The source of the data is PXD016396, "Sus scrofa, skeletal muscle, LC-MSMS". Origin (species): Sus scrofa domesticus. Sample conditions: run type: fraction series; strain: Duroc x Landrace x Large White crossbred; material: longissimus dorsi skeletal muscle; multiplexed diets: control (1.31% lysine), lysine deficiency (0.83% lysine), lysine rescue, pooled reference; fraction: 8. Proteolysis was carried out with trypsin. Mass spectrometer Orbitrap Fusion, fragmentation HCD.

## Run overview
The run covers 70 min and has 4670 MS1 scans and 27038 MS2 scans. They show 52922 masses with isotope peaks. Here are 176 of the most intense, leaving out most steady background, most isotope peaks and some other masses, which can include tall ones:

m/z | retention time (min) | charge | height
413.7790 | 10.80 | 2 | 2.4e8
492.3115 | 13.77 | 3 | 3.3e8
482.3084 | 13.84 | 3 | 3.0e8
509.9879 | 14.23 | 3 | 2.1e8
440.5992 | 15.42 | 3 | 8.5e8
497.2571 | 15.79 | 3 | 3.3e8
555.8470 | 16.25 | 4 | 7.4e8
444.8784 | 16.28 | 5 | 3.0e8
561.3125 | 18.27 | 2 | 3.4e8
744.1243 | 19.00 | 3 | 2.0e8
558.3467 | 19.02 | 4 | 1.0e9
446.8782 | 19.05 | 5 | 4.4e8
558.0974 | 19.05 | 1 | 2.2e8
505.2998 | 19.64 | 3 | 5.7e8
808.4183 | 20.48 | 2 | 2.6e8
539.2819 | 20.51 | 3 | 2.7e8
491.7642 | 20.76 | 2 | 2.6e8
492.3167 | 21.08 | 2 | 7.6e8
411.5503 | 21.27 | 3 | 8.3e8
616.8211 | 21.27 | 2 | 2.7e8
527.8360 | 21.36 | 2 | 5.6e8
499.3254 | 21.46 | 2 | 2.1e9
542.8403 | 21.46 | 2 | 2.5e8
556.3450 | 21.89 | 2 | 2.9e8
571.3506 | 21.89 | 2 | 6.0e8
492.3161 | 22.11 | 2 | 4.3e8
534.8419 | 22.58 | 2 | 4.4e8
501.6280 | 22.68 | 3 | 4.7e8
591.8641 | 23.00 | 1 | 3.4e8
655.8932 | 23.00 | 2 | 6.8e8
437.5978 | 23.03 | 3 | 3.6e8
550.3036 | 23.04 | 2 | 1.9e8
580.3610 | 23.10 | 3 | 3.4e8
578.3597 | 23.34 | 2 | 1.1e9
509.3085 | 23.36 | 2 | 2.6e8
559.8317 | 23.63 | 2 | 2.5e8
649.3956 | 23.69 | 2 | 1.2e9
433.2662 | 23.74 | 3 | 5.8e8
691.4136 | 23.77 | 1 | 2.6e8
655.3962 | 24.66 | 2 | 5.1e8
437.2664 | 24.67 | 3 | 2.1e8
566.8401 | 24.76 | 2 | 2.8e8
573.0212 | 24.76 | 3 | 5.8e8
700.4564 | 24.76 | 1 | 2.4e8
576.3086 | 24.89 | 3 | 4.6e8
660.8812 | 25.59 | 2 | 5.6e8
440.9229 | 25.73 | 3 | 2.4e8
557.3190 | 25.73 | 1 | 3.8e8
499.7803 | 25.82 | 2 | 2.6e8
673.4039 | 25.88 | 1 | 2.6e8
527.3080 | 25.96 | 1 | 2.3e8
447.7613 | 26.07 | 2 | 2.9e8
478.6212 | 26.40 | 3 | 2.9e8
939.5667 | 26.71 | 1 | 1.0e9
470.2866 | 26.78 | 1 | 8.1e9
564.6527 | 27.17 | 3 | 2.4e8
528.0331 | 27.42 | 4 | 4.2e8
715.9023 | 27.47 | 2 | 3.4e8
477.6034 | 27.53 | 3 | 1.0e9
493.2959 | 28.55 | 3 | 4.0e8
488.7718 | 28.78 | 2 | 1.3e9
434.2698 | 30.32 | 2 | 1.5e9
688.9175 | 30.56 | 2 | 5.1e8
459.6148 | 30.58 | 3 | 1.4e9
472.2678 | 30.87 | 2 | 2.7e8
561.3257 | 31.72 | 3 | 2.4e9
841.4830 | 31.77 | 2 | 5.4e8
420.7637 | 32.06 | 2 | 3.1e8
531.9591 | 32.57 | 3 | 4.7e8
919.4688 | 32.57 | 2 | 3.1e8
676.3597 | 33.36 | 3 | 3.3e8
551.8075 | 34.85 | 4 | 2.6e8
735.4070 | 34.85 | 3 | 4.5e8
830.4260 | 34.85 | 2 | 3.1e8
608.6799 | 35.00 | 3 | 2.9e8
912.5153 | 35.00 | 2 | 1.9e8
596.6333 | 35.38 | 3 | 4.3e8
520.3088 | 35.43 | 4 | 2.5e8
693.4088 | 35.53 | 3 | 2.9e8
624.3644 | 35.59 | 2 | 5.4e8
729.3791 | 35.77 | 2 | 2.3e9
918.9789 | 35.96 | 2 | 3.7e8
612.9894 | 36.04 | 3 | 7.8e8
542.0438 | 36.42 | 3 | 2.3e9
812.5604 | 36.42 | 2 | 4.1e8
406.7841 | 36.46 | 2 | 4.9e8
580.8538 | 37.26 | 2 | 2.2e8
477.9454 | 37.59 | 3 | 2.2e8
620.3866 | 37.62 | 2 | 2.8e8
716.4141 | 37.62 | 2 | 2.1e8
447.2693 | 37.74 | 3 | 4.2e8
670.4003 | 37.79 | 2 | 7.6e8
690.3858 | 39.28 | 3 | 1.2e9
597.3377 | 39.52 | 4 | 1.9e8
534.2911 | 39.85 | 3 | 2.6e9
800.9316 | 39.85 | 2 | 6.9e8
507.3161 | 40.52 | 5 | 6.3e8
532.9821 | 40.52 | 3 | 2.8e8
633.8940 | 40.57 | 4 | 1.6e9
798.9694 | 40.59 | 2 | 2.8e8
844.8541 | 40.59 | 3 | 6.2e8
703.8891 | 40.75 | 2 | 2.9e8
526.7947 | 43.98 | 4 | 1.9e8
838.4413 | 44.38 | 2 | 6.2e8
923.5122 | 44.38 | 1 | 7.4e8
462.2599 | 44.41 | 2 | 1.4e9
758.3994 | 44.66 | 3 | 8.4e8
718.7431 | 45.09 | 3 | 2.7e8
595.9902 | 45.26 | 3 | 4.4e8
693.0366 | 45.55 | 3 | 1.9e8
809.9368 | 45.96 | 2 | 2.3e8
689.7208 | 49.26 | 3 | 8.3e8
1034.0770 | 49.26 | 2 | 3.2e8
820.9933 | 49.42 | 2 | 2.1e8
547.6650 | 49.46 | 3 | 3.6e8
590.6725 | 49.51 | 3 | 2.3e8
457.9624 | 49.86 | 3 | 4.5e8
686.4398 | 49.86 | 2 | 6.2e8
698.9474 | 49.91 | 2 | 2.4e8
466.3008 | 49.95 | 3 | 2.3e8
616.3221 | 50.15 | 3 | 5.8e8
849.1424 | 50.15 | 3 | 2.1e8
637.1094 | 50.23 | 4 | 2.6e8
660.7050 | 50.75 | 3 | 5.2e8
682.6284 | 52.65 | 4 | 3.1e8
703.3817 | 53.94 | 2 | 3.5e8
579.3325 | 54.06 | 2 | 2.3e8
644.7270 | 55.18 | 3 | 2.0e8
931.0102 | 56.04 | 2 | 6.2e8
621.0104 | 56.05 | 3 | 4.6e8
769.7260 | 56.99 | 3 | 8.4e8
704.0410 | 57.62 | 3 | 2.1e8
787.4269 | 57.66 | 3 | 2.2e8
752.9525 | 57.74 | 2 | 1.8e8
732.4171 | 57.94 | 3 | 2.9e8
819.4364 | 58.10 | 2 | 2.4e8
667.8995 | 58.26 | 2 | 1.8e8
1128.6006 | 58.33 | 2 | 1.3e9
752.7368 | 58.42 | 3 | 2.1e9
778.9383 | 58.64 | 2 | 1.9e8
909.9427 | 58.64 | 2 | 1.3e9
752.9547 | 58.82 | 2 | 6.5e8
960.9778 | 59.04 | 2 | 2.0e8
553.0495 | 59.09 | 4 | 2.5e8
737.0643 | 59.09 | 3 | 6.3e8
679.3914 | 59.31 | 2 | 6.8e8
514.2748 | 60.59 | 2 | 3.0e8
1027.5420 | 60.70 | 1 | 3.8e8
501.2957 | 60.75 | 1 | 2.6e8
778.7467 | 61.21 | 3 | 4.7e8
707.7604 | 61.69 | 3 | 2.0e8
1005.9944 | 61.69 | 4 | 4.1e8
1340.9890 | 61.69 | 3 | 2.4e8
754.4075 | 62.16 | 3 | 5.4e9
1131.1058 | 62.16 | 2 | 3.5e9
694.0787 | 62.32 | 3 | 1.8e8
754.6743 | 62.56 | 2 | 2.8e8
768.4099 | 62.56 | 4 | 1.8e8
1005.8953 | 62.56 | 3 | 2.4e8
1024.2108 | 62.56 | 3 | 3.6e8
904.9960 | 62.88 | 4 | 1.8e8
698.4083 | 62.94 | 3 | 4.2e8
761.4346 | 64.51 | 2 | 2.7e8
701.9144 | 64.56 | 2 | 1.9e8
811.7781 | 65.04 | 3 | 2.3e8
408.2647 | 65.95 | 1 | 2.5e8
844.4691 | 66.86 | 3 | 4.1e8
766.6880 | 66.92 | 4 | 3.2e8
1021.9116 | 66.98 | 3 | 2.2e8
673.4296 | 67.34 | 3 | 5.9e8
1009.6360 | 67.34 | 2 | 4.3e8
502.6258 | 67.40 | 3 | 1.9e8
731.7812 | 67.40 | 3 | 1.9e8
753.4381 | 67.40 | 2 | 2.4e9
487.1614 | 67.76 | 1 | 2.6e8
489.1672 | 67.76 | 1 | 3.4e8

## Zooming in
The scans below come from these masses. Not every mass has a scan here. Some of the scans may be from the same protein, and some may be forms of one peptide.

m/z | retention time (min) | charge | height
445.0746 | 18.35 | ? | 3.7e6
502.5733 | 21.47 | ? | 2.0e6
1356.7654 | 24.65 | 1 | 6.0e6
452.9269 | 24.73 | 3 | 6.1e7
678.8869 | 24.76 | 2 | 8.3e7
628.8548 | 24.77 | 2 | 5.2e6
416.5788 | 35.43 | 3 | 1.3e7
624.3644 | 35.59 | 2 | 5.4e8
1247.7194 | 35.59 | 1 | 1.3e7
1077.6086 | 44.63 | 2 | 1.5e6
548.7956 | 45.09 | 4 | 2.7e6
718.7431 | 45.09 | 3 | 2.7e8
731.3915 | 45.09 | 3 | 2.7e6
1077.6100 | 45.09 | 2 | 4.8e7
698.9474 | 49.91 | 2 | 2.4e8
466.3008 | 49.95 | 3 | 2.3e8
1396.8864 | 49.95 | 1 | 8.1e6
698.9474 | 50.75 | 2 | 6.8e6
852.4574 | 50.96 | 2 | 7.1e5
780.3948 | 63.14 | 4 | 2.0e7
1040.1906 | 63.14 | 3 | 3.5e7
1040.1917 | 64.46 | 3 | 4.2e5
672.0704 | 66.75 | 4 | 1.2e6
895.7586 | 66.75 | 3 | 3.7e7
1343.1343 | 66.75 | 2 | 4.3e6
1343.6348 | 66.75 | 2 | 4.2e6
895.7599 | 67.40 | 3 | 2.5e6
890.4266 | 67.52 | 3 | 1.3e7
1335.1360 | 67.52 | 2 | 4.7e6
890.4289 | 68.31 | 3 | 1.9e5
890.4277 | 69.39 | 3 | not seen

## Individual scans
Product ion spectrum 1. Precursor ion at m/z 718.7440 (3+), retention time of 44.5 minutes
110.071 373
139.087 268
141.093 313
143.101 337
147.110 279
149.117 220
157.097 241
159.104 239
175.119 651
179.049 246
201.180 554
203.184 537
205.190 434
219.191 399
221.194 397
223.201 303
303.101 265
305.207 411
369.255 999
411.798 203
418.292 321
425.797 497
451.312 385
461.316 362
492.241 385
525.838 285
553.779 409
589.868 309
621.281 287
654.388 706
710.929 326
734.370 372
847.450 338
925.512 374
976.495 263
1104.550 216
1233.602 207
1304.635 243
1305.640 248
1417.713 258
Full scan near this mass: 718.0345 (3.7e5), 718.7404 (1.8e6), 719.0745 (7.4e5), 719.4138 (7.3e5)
Call: (itraq8)-K(itraq8)LAEQELIETSER - near certain, 99%
Ions assigned: {"175.119": "y1+", "369.255": "b1++", "425.797": "b2++", "461.316": "b3++", "492.241": "y4+", "525.838": "b4++", "589.868": "b5++", "621.281": "y5+", "654.388": "b6++", "710.929": "b7++", "734.370": "y6+", "847.450": "y7+", "976.495": "y8+", "1104.550": "y9+", "1233.602": "y10+", "1304.635": "y11+", "1305.640": "y11+ isotope", "1417.713": "y12+"}

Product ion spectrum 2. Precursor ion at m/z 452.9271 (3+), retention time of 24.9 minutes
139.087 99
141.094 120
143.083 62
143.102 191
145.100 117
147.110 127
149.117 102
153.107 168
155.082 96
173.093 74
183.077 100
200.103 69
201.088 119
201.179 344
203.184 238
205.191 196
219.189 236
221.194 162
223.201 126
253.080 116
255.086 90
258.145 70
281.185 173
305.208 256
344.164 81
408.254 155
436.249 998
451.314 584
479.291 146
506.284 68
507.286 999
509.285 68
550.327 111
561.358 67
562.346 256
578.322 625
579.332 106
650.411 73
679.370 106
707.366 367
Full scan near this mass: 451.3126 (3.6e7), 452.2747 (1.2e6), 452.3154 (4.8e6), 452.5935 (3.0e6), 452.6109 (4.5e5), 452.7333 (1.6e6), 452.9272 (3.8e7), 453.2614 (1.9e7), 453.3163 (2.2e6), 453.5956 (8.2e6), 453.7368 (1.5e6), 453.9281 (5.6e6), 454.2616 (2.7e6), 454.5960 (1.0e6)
Call: (itraq8)-MAAEAQK(itraq8) - very likely, 95%
Ions assigned: {"200.103": "AQ internal", "305.208": "tag ion", "408.254": "a1+", "436.249": "b1+", "451.314": "y1+", "479.291": "a2+", "507.286": "b2+", "550.327": "a3+", "561.358": "y2-H2O+", "562.346": "y2-NH3+", "578.322": "b3+", "650.411": "y3+", "679.370": "a4+", "707.366": "b4+"}

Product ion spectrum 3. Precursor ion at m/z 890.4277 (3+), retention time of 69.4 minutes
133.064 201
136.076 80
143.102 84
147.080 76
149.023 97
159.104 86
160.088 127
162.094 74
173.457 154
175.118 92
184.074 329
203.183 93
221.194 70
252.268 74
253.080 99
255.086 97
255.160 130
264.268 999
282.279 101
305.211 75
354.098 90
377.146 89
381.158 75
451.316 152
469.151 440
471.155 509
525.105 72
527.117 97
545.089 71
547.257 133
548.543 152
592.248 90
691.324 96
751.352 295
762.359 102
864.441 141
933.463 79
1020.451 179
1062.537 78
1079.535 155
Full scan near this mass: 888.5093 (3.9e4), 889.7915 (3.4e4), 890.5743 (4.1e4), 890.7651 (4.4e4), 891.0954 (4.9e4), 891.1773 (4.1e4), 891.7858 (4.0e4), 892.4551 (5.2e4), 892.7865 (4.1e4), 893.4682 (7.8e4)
Call: (itraq8)-MEADLSQLQTEVEEAVQEC(cam)R - very likely, 90%
Ions assigned: {"175.118": "y1+", "305.211": "tag ion", "592.248": "y4+", "691.324": "y5+", "751.352": "b4+", "762.359": "y6+", "864.441": "b5+", "933.463": "b6-H2O+", "1020.451": "y8+", "1079.535": "b7+"}

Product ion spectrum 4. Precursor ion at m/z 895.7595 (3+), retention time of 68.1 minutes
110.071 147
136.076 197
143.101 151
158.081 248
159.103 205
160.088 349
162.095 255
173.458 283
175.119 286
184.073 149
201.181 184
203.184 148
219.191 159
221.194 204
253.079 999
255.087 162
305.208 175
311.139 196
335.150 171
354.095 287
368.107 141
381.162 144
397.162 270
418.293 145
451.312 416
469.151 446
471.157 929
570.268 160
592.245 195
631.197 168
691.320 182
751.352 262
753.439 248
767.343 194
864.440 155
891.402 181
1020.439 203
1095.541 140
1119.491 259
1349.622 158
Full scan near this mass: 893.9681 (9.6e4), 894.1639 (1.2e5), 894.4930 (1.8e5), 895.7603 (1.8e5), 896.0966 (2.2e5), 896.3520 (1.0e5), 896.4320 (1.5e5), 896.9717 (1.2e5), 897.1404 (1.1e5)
Relative to scan 3, the neutral mass is about 16.00 Da heavier. The peaks in common include scan 3's y1+, y4+, y5+ and y8+. Shifted by that mass: scan 3's b4+ to 767.343, b7+ to 1095.541.
Call: (itraq8)-M(ox)EADLSQLQTEVEEAVQEC(cam)R - near certain, 98%
Ions assigned: {"175.119": "y1+", "335.150": "y2+", "592.245": "y4+", "691.320": "y5+", "767.343": "b4+", "891.402": "y7+", "1020.439": "y8+", "1095.541": "b7+", "1119.491": "y9+", "1349.622": "y11+"}

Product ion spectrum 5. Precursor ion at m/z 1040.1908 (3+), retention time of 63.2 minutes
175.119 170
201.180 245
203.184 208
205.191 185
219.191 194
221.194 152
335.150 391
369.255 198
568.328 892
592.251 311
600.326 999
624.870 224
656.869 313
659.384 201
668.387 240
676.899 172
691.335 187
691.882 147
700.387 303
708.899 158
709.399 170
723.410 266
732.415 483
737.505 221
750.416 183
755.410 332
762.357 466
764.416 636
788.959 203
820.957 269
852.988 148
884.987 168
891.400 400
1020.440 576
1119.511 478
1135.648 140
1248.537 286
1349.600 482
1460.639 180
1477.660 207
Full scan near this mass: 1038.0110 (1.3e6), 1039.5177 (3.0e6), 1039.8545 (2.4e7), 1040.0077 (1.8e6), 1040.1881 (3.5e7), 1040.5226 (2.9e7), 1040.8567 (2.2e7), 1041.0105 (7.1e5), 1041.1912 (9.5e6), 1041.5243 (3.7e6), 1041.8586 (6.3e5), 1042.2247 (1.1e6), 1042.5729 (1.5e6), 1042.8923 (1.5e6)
Call: (itraq8)-K(itraq8)M(ox)EADLSQLQTEVEEAVQEC(cam)R via the M+1 peak - near certain, 99%
Ions assigned: {"175.119": "y1+", "335.150": "y2+", "369.255": "b1++", "592.251": "y4+", "600.326": "b5++", "656.869": "b6++", "691.882": "b7-NH3++", "700.387": "b7++", "737.505": "b1+", "755.410": "b8-H2O++", "762.357": "y6+", "764.416": "b8++", "820.957": "b9++", "884.987": "b10++", "891.400": "y7+", "1020.440": "y8+", "1119.511": "y9+", "1135.648": "b5-CH4SO+", "1248.537": "y10+", "1349.600": "y11+", "1460.639": "y12-NH3+", "1477.660": "y12+"}

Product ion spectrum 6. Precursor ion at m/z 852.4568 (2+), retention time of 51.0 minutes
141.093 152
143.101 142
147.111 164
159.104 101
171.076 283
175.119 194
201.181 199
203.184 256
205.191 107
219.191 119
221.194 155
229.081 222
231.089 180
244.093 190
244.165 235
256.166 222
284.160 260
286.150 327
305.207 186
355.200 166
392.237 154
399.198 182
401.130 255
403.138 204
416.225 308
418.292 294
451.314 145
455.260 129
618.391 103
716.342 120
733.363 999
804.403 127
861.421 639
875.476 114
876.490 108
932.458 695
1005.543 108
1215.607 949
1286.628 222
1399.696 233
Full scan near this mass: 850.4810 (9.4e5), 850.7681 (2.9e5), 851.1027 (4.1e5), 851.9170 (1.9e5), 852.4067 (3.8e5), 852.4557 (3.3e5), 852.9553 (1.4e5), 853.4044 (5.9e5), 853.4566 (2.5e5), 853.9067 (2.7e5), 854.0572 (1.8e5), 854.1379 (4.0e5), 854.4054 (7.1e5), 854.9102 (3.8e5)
Call: (itraq8)-LAEQELIETSE(-h2o)R - long shot, 20%; (itraq8)-LAEQELIETS(-h2o)ER - long shot, 5%; (itraq8)-LAEQELIE(-h2o)TSER - long shot, 5%
Ions assigned (best match): {"175.119": "y1+", "286.150": "y2+", "418.292": "b1+", "875.476": "b5+", "1215.607": "y10+", "1286.628": "y11+"}

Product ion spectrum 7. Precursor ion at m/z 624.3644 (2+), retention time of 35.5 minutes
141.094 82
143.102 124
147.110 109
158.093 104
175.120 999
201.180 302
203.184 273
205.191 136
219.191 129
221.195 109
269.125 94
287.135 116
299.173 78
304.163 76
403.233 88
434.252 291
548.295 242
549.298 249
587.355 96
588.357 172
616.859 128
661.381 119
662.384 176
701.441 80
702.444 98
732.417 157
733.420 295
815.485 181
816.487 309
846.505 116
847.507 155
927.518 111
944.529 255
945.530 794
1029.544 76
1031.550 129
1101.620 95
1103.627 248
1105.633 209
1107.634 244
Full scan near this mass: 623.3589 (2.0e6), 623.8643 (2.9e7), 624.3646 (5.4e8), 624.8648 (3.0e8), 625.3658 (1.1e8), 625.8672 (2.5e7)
Call: (itraq8)-ENIAIVER - near certain, 99%
Ions assigned: {"158.093": "y1-NH3+", "175.120": "y1+", "287.135": "y2-NH3+", "299.173": "NIA internal", "304.163": "y2+", "403.233": "y3+", "434.252": "b1+", "548.295": "b2+", "587.355": "y5+", "661.381": "b3+", "732.417": "b4+"}

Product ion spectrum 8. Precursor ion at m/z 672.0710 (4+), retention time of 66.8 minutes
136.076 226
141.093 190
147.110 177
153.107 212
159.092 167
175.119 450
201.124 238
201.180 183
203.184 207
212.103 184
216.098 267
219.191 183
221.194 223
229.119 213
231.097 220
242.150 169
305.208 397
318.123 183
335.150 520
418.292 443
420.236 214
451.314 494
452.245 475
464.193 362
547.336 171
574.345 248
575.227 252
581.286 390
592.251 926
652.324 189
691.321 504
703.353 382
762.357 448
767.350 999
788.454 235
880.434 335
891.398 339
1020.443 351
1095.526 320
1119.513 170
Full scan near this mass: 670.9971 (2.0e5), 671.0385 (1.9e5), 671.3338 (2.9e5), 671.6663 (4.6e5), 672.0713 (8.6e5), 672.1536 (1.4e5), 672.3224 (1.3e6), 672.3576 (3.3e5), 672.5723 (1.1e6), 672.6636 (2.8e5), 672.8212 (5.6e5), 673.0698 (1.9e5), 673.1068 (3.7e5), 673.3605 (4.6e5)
Same neutral mass as scan 4, at another charge. Shared peaks include that scan's b7+, y1+, y2+, y4+, y5+, y7+, y8+ and y9+.
Call: (itraq8)-M(ox)EADLSQLQTEVEEAVQEC(cam)R - near certain, 99%
Ions assigned: {"175.119": "y1+", "201.124": "LS internal", "216.098": "SQ internal", "229.119": "DL internal", "231.097": "TE internal", "242.150": "QL internal", "318.123": "y2-NH3+", "335.150": "y2+", "452.245": "b1+", "464.193": "y3+", "575.227": "y4-NH3+", "581.286": "b2+", "592.251": "y4+", "652.324": "b3+", "691.321": "y5+", "703.353": "b4-CH4SO+", "762.357": "y6+", "767.350": "b4+", "880.434": "b5+", "891.398": "y7+", "1020.443": "y8+", "1095.526": "b7+", "1119.513": "y9+"}

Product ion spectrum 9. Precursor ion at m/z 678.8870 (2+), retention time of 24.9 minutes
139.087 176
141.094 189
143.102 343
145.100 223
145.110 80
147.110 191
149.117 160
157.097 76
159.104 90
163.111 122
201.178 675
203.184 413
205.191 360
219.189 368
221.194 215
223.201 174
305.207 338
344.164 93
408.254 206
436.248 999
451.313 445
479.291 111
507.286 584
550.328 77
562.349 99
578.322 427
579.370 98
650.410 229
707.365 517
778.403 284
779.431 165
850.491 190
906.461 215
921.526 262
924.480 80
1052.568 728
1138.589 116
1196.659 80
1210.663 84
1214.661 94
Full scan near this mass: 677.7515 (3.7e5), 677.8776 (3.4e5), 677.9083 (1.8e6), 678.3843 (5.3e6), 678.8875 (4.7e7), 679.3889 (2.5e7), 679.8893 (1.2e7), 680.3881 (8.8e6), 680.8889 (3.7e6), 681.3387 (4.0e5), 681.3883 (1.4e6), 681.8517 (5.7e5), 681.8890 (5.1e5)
The same neutral mass as scan 2, in a different charge state and at about the same time. Recurring here: scan 2's b1+, b2+, b3+, b4+, y1+ and y3+.
Call: (itraq8)-MAAEAQK(itraq8) - near certain, 98%
Ions assigned: {"408.254": "a1+", "436.248": "b1+", "451.313": "y1+", "479.291": "a2+", "507.286": "b2+", "550.328": "a3+", "562.349": "y2-NH3+", "578.322": "b3+", "579.370": "y2+", "650.410": "y3+", "707.365": "b4+", "778.403": "b5+", "850.491": "y5+", "906.461": "b6+", "921.526": "y6+"}

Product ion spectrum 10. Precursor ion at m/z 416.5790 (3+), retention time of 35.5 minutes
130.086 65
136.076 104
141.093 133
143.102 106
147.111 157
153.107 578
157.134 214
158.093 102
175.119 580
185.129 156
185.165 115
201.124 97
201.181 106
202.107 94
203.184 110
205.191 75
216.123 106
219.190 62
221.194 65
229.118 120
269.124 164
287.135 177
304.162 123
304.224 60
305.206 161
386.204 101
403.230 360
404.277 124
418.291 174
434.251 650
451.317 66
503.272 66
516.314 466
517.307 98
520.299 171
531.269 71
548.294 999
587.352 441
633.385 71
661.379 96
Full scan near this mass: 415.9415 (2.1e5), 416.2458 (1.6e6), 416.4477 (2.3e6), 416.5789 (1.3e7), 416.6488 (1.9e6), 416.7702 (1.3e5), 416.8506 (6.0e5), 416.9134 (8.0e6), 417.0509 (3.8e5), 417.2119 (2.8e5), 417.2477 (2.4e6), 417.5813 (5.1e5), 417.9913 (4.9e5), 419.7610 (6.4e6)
Same neutral mass as scan 7, at another charge and at about the same time. The peaks in common include that scan's b1+, b2+, b3+, y1+, y2+, y3+ and y5+.
Call: (itraq8)-ENIAIVER - near certain, 99%
Ions assigned: {"157.134": "IA-CO internal", "158.093": "y1-NH3+", "175.119": "y1+", "185.129": "IA internal", "201.124": "VE-CO internal", "229.118": "VE internal", "287.135": "y2-NH3+", "304.162": "y2+", "386.204": "y3-NH3+", "403.230": "y3+", "434.251": "b1+", "516.314": "y4+", "520.299": "a2+", "531.269": "b2-NH3+", "548.294": "b2+", "587.352": "y5+", "633.385": "a3+", "661.379": "b3+"}

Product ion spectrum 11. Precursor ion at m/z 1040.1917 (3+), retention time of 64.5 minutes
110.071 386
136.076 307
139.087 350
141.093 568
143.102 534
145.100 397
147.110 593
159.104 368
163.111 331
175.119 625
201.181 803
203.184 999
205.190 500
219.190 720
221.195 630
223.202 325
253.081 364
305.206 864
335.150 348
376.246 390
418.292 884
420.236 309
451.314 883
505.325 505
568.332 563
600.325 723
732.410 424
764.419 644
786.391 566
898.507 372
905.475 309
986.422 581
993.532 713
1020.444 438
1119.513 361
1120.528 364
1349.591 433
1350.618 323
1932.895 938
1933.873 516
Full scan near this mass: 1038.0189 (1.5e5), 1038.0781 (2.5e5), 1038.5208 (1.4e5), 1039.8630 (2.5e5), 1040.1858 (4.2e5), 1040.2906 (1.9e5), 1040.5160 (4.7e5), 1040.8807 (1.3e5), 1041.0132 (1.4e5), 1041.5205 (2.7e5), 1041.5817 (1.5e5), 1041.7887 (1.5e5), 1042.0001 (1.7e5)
Call: (itraq8)-K(itraq8)M(ox)EADLSQLQTEVEEAVQEC(cam)R via the M+1 peak - very likely, 85%
Ions assigned: {"175.119": "y1+", "335.150": "y2+", "600.325": "b5++", "764.419": "b8++", "1020.444": "y8+", "1119.513": "y9+", "1349.591": "y11+"}

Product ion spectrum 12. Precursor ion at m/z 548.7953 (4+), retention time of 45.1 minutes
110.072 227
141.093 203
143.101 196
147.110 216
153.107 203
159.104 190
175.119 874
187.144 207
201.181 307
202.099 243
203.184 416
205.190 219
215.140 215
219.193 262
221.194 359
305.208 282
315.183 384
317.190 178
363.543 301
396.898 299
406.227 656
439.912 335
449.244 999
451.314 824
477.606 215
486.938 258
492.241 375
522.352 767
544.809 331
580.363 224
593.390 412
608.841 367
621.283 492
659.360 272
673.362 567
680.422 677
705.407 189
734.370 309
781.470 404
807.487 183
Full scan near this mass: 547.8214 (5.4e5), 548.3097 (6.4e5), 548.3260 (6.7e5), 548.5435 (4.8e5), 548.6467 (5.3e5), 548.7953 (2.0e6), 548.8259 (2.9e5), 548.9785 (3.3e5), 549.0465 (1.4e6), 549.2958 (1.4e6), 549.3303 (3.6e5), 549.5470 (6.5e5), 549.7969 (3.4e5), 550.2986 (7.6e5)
Relative to scan 1, this peptide measures about 37.94 Da heavier. Shared peaks include scan 1's y1+, y4+, y5+ and y6+. Shifted by that mass, divided by the ion's charge: scan 1's b4++ to 544.809, b5++ to 608.841, b6++ to 673.362.
Call: (itraq8)-K(itraq8)LAEQELIETSER + a calcium ion in place of two protons (+37.947 Da) (site open) - very likely, 90%
Ions assigned: {"175.119": "y1+", "492.241": "y4+", "544.809": "b4++", "608.841": "b5++", "621.283": "y5+", "673.362": "b6++", "734.370": "y6+"}

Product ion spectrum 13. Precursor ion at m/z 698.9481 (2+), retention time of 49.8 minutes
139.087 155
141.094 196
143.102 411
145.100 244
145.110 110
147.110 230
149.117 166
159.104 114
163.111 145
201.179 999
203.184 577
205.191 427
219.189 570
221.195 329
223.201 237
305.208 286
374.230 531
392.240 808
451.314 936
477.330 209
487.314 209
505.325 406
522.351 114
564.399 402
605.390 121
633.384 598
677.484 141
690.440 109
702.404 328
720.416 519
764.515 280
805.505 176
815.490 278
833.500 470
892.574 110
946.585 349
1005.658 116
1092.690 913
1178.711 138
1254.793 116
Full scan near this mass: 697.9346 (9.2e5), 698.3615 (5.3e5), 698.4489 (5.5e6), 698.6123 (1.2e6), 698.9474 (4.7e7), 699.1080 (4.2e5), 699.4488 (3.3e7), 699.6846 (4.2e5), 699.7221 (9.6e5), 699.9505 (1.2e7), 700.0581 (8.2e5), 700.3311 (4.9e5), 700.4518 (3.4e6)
Call: (itraq8)-SLQSLLK(itraq8) - near certain, 99%
Ions assigned: {"392.240": "b1+", "451.314": "y1+", "477.330": "a2+", "487.314": "b2-H2O+", "505.325": "b2+", "564.399": "y2+", "605.390": "a3+", "633.384": "b3+", "677.484": "y3+", "690.440": "precursor-NH3++", "702.404": "b4-H2O+", "720.416": "b4+", "764.515": "y4+", "805.505": "a5+", "815.490": "b5-H2O+", "833.500": "b5+", "892.574": "y5+", "946.585": "b6+", "1005.658": "y6+"}

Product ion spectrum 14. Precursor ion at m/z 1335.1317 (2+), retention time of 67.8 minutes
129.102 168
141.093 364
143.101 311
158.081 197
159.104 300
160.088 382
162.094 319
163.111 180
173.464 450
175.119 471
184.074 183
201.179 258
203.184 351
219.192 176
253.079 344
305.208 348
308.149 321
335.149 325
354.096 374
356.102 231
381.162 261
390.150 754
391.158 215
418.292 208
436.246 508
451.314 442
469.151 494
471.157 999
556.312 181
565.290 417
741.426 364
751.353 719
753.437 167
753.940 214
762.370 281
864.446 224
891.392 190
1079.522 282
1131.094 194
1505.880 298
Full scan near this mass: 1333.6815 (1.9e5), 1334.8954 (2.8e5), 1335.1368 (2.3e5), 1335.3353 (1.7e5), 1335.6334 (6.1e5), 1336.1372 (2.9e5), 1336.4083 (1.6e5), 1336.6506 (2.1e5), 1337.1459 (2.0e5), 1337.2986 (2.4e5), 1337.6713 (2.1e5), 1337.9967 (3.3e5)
Same neutral mass as scan 3, at another charge, but 2 min earlier. The peaks in common include that scan's b4+, b5+, b7+, y1+ and y6+.
Call: (itraq8)-MEADLSQLQTEVEEAVQEC(cam)R - very likely, 90%
Ions assigned: {"175.119": "y1+", "305.208": "tag ion", "335.149": "y2+", "436.246": "b1+", "565.290": "b2+", "751.353": "b4+", "762.370": "y6+", "864.446": "b5+", "891.392": "y7+", "1079.522": "b7+"}

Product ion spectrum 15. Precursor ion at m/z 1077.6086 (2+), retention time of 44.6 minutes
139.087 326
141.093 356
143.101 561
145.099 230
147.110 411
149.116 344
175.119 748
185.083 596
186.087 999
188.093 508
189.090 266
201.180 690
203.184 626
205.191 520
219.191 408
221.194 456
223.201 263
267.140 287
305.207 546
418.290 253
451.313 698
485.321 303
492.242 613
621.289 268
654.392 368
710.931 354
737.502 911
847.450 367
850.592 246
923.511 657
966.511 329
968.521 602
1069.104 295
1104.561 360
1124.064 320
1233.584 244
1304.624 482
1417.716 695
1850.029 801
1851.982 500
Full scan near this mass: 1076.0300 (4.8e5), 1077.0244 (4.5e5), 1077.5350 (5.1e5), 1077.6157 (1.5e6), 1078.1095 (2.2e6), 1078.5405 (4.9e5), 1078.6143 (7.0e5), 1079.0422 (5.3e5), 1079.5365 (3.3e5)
The same neutral mass as scan 1, at another charge and at about the same time. Shared peaks include that scan's y1+, y4+, y5+, y7+, y9+, y10+, y11+ and y12+.
Call: (itraq8)-K(itraq8)LAEQELIETSER - near certain, 99%
Ions assigned: {"175.119": "y1+", "492.242": "y4+", "621.289": "y5+", "654.392": "b6++", "710.931": "b7++", "737.502": "b1+", "847.450": "y7+", "850.592": "b2+", "1069.104": "precursor-NH3++", "1104.561": "y9+", "1233.584": "y10+", "1304.624": "y11+", "1417.716": "y12+"}

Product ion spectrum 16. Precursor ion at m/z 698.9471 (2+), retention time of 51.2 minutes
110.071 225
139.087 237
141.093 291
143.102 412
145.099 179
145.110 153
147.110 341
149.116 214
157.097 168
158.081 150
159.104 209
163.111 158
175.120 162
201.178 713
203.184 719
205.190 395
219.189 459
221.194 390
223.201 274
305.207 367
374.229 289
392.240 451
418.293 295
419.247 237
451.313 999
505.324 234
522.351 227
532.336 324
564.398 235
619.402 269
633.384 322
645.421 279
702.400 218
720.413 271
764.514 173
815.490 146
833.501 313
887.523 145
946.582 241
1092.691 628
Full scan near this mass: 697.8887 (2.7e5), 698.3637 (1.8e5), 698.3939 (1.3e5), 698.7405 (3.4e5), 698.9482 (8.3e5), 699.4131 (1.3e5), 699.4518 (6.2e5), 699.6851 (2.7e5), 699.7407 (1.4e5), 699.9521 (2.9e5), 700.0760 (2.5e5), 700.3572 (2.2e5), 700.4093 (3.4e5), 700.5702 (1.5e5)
Same precursor as scan 13. Shared peaks include scan 13's b2+, b3+, b4+, b5+, b6+, y1+, y2+ and y4+.
Call: (itraq8)-SLQSLLK(itraq8) - near certain, 99%
Ions assigned: {"305.207": "tag ion", "392.240": "b1+", "451.313": "y1+", "505.324": "b2+", "564.398": "y2+", "633.384": "b3+", "702.400": "b4-H2O+", "720.413": "b4+", "764.514": "y4+", "815.490": "b5-H2O+", "833.501": "b5+", "946.582": "b6+"}

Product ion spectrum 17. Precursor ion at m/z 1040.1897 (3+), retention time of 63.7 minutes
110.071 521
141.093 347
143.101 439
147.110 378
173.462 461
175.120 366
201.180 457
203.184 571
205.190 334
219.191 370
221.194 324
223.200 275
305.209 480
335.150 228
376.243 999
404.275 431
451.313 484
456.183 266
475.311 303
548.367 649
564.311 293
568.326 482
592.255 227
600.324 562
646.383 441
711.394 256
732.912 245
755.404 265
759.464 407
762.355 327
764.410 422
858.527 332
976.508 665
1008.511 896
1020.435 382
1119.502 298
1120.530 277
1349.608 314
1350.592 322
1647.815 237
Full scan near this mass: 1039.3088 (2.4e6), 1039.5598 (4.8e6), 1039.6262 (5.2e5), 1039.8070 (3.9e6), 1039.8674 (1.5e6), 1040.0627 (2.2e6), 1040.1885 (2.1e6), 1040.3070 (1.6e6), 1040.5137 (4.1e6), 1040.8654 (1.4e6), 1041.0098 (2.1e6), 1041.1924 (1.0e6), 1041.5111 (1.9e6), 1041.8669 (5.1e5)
Call: (itraq8)-K(itraq8)M(ox)EADLSQLQTEVEEAVQEC(cam)R via the M+1 peak - very likely, 85%
Ions assigned: {"175.120": "y1+", "335.150": "y2+", "592.255": "y4+", "600.324": "b5++", "755.404": "b8-H2O++", "762.355": "y6+", "764.410": "b8++", "1020.435": "y8+", "1119.502": "y9+", "1349.608": "y11+"}

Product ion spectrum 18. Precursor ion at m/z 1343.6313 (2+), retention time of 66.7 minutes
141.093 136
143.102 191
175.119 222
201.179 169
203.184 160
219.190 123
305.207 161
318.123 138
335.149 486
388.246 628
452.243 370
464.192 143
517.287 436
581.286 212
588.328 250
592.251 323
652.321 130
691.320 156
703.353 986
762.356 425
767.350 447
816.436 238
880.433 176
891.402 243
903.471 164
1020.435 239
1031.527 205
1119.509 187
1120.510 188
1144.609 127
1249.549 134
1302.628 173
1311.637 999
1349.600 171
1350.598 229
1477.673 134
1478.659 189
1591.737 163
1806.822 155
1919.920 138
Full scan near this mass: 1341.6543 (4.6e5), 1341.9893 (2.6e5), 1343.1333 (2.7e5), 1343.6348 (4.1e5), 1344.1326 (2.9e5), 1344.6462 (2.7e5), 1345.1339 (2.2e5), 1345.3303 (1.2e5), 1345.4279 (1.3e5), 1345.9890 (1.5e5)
Against scan 4, this peptide measures about 0.99 Da heavier. Recurring here: scan 4's y1+, y2+, y4+, y5+, y7+, y8+, y9+ and y11+.
Call: (itraq8)-M(ox)EADLSQLQ(deam)TEVEEAVQEC(cam)R - toss-up, 60%; (itraq8)-M(ox)EADLSQLQTEVEEAVQEC(cam)R via the M+1 peak - long shot, 20%; (itraq8)-M(ox)EADLSQ(deam)LQTEVEEAVQEC(cam)R - long shot, 5%
Ions assigned (best match): {"175.119": "y1+", "318.123": "y2-NH3+", "335.149": "y2+", "452.243": "b1+", "464.192": "y3+", "581.286": "b2+", "588.328": "b3-CH4SO+", "592.251": "y4+", "652.321": "b3+", "691.320": "y5+", "703.353": "b4-CH4SO+", "762.356": "y6+", "767.350": "b4+", "816.436": "b5-CH4SO+", "880.433": "b5+", "891.402": "y7+", "903.471": "b6-CH4SO+", "1020.435": "y8+", "1031.527": "b7-CH4SO+", "1119.509": "y9+", "1120.510": "y9+ isotope", "1144.609": "b8-CH4SO+", "1311.637": "precursor-CH4SO++", "1349.600": "y11+", "1350.598": "y11+ isotope", "1478.659": "y12+", "1591.737": "y13+", "1806.822": "y15+", "1919.920": "y16+"}

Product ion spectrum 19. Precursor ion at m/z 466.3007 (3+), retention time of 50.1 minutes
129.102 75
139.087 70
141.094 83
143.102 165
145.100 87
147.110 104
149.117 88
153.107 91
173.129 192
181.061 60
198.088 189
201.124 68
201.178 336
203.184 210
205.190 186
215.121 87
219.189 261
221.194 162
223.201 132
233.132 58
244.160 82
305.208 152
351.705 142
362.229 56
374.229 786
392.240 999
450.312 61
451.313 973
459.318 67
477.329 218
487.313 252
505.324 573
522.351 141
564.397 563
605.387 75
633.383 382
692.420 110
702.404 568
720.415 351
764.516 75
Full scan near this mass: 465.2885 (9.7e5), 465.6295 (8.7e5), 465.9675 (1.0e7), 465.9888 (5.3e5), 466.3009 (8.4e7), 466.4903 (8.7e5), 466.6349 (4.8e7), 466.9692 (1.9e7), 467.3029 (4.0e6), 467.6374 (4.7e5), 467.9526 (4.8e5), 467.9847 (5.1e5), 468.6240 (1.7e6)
Same neutral mass as scan 16, at another charge. The peaks in common include that scan's b1+, b2+, b3+, b4+, y1+, y2+ and y4+.
Call: (itraq8)-SLQSLLK(itraq8) - near certain, 99%
Ions assigned: {"305.208": "tag ion", "392.240": "b1+", "451.313": "y1+", "477.329": "a2+", "487.313": "b2-H2O+", "505.324": "b2+", "564.397": "y2+", "605.387": "a3+", "633.383": "b3+", "692.420": "a4+", "702.404": "b4-H2O+", "720.415": "b4+", "764.516": "y4+"}

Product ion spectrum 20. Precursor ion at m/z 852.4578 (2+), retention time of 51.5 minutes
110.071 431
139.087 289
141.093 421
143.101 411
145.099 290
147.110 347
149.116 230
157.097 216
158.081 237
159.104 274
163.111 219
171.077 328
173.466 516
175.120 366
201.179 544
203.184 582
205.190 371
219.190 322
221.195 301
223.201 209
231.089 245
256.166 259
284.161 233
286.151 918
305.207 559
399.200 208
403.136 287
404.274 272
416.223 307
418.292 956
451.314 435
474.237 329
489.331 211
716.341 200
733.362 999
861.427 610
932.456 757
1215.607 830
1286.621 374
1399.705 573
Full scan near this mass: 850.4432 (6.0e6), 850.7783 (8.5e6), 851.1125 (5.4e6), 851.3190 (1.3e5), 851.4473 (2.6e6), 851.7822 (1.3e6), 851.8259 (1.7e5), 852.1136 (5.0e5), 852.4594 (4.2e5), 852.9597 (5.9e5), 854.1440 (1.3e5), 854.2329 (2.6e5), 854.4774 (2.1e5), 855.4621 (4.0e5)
Call: (itraq8)-LAEQELIETSE(-h2o)R - long shot, 15%; (itraq8)-LAEQELIETS(-h2o)ER - long shot, 10%; (itraq8)-LAEQELIET(-h2o)SER - long shot, 10%
Ions assigned (best match): {"175.120": "y1+", "286.151": "y2+", "418.292": "b1+", "474.237": "y4+", "489.331": "b2+", "1215.607": "y10+", "1286.621": "y11+"}

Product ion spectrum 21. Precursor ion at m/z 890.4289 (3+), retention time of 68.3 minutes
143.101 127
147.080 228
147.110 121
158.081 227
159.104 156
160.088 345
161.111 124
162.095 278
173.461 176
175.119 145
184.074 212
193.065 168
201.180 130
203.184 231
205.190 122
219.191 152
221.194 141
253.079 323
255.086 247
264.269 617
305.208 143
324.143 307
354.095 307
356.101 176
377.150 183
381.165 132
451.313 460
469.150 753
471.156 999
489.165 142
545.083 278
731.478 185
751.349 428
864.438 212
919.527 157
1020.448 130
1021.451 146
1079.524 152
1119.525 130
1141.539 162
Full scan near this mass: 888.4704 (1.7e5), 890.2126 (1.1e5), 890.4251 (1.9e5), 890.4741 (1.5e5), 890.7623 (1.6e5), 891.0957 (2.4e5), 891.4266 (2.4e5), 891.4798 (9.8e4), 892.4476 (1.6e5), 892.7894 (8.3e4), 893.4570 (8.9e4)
Same precursor as scan 3. Recurring here: scan 3's b4+, b5+, b7+, y1+ and y8+.
Call: (itraq8)-MEADLSQLQTEVEEAVQEC(cam)R - very likely, 90%
Ions assigned: {"175.119": "y1+", "751.349": "b4+", "864.438": "b5+", "1020.448": "y8+", "1021.451": "y8+ isotope", "1079.524": "b7+", "1119.525": "y9+"}

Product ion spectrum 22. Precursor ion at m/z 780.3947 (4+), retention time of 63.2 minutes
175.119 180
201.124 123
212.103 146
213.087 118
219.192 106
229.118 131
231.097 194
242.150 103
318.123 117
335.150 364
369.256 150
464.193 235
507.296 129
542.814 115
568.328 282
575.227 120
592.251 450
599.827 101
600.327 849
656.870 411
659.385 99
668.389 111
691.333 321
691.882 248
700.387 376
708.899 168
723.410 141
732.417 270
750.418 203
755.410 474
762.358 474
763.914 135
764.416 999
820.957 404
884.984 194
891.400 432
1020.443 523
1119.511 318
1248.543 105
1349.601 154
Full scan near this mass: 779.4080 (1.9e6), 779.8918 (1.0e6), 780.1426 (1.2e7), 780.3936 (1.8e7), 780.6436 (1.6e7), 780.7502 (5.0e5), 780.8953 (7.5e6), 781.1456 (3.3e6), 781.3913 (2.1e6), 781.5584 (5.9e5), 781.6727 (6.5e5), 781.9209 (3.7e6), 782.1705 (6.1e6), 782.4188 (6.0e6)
Call: (itraq8)-K(itraq8)M(ox)EADLSQLQTEVEEAVQEC(cam)R via the M+1 peak - near certain, 99%
Ions assigned: {"175.119": "y1+", "201.124": "LS internal", "213.087": "TE-H2O internal", "229.118": "DL internal", "231.097": "TE internal", "242.150": "QL internal", "318.123": "y2-NH3+", "335.150": "y2+", "369.256": "b1++", "464.193": "y3+", "507.296": "b3++", "542.814": "b4++", "575.227": "y4-NH3+", "592.251": "y4+", "600.327": "b5++", "656.870": "b6++", "691.333": "y5+", "691.882": "b7-NH3++", "700.387": "b7++", "755.410": "b8-H2O++", "762.358": "y6+", "764.416": "b8++", "820.957": "b9++", "884.984": "b10++", "891.400": "y7+", "1020.443": "y8+", "1119.511": "y9+", "1248.543": "y10+", "1349.601": "y11+"}

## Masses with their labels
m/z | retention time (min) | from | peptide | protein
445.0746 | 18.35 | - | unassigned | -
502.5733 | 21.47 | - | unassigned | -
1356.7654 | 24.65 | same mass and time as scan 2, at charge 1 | (itraq8)-MAAEAQK(itraq8) | MYH7
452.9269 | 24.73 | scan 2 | (itraq8)-MAAEAQK(itraq8) | MYH7
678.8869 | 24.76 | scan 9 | (itraq8)-MAAEAQK(itraq8) | MYH7
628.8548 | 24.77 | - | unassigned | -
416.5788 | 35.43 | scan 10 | (itraq8)-ENIAIVER | MYH7
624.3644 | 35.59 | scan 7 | (itraq8)-ENIAIVER | MYH7
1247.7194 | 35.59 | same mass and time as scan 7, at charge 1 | (itraq8)-ENIAIVER | MYH7
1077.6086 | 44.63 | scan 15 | (itraq8)-K(itraq8)LAEQELIETSER | MYH7
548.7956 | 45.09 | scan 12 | (itraq8)-K(itraq8)LAEQELIETSER + a calcium ion in place of two protons (+37.947 Da) (site open) | MYH7
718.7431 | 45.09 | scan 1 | (itraq8)-K(itraq8)LAEQELIETSER | MYH7
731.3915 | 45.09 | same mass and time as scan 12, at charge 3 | (itraq8)-K(itraq8)LAEQELIETSER, carrying a calcium ion in place of two protons (+37.947 Da) at an undetermined site | MYH7
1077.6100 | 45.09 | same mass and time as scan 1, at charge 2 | (itraq8)-K(itraq8)LAEQELIETSER | MYH7
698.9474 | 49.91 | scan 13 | (itraq8)-SLQSLLK(itraq8) | MYH7
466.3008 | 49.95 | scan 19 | (itraq8)-SLQSLLK(itraq8) | MYH7
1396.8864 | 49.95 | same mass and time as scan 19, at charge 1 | (itraq8)-SLQSLLK(itraq8) | MYH7
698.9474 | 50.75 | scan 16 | (itraq8)-SLQSLLK(itraq8) | MYH7
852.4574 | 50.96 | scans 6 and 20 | (itraq8)-LAEQELIETSE(-h2o)R (only a guess) | MYH7, if the peptide is right
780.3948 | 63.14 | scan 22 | (itraq8)-K(itraq8)M(ox)EADLSQLQTEVEEAVQEC(cam)R via the M+1 peak | MYH7
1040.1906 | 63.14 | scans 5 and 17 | (itraq8)-K(itraq8)M(ox)EADLSQLQTEVEEAVQEC(cam)R via the M+1 peak | MYH7
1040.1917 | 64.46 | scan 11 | (itraq8)-K(itraq8)M(ox)EADLSQLQTEVEEAVQEC(cam)R via the M+1 peak | MYH7
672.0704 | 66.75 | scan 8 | (itraq8)-M(ox)EADLSQLQTEVEEAVQEC(cam)R | MYH7
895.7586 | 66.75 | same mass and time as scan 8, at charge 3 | (itraq8)-M(ox)EADLSQLQTEVEEAVQEC(cam)R | MYH7
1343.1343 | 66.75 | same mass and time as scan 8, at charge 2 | (itraq8)-M(ox)EADLSQLQTEVEEAVQEC(cam)R | MYH7
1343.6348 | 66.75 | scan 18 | (itraq8)-M(ox)EADLSQLQ(deam)TEVEEAVQEC(cam)R (uncertain) | MYH7
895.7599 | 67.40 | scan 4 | (itraq8)-M(ox)EADLSQLQTEVEEAVQEC(cam)R | MYH7
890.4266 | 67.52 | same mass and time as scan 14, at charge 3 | (itraq8)-MEADLSQLQTEVEEAVQEC(cam)R | MYH7
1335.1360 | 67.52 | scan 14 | (itraq8)-MEADLSQLQTEVEEAVQEC(cam)R | MYH7
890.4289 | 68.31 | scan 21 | (itraq8)-MEADLSQLQTEVEEAVQEC(cam)R | MYH7
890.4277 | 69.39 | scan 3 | (itraq8)-MEADLSQLQTEVEEAVQEC(cam)R | MYH7

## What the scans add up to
- Scans 1, 2, 3, 4, 5, 7, 8, 9, 10, 11, 12, 13, 14, 15, 16, 17, 18, 19, 21 and 22: 6 peptides of Myosin-7 (MYH7, P79293). These scans cover residues 1635-1641, 1645-1651, 1669-1676, 1700-1712 and 1729-1749 of its 1935 residues. Scans 6 and 20 may belong here too.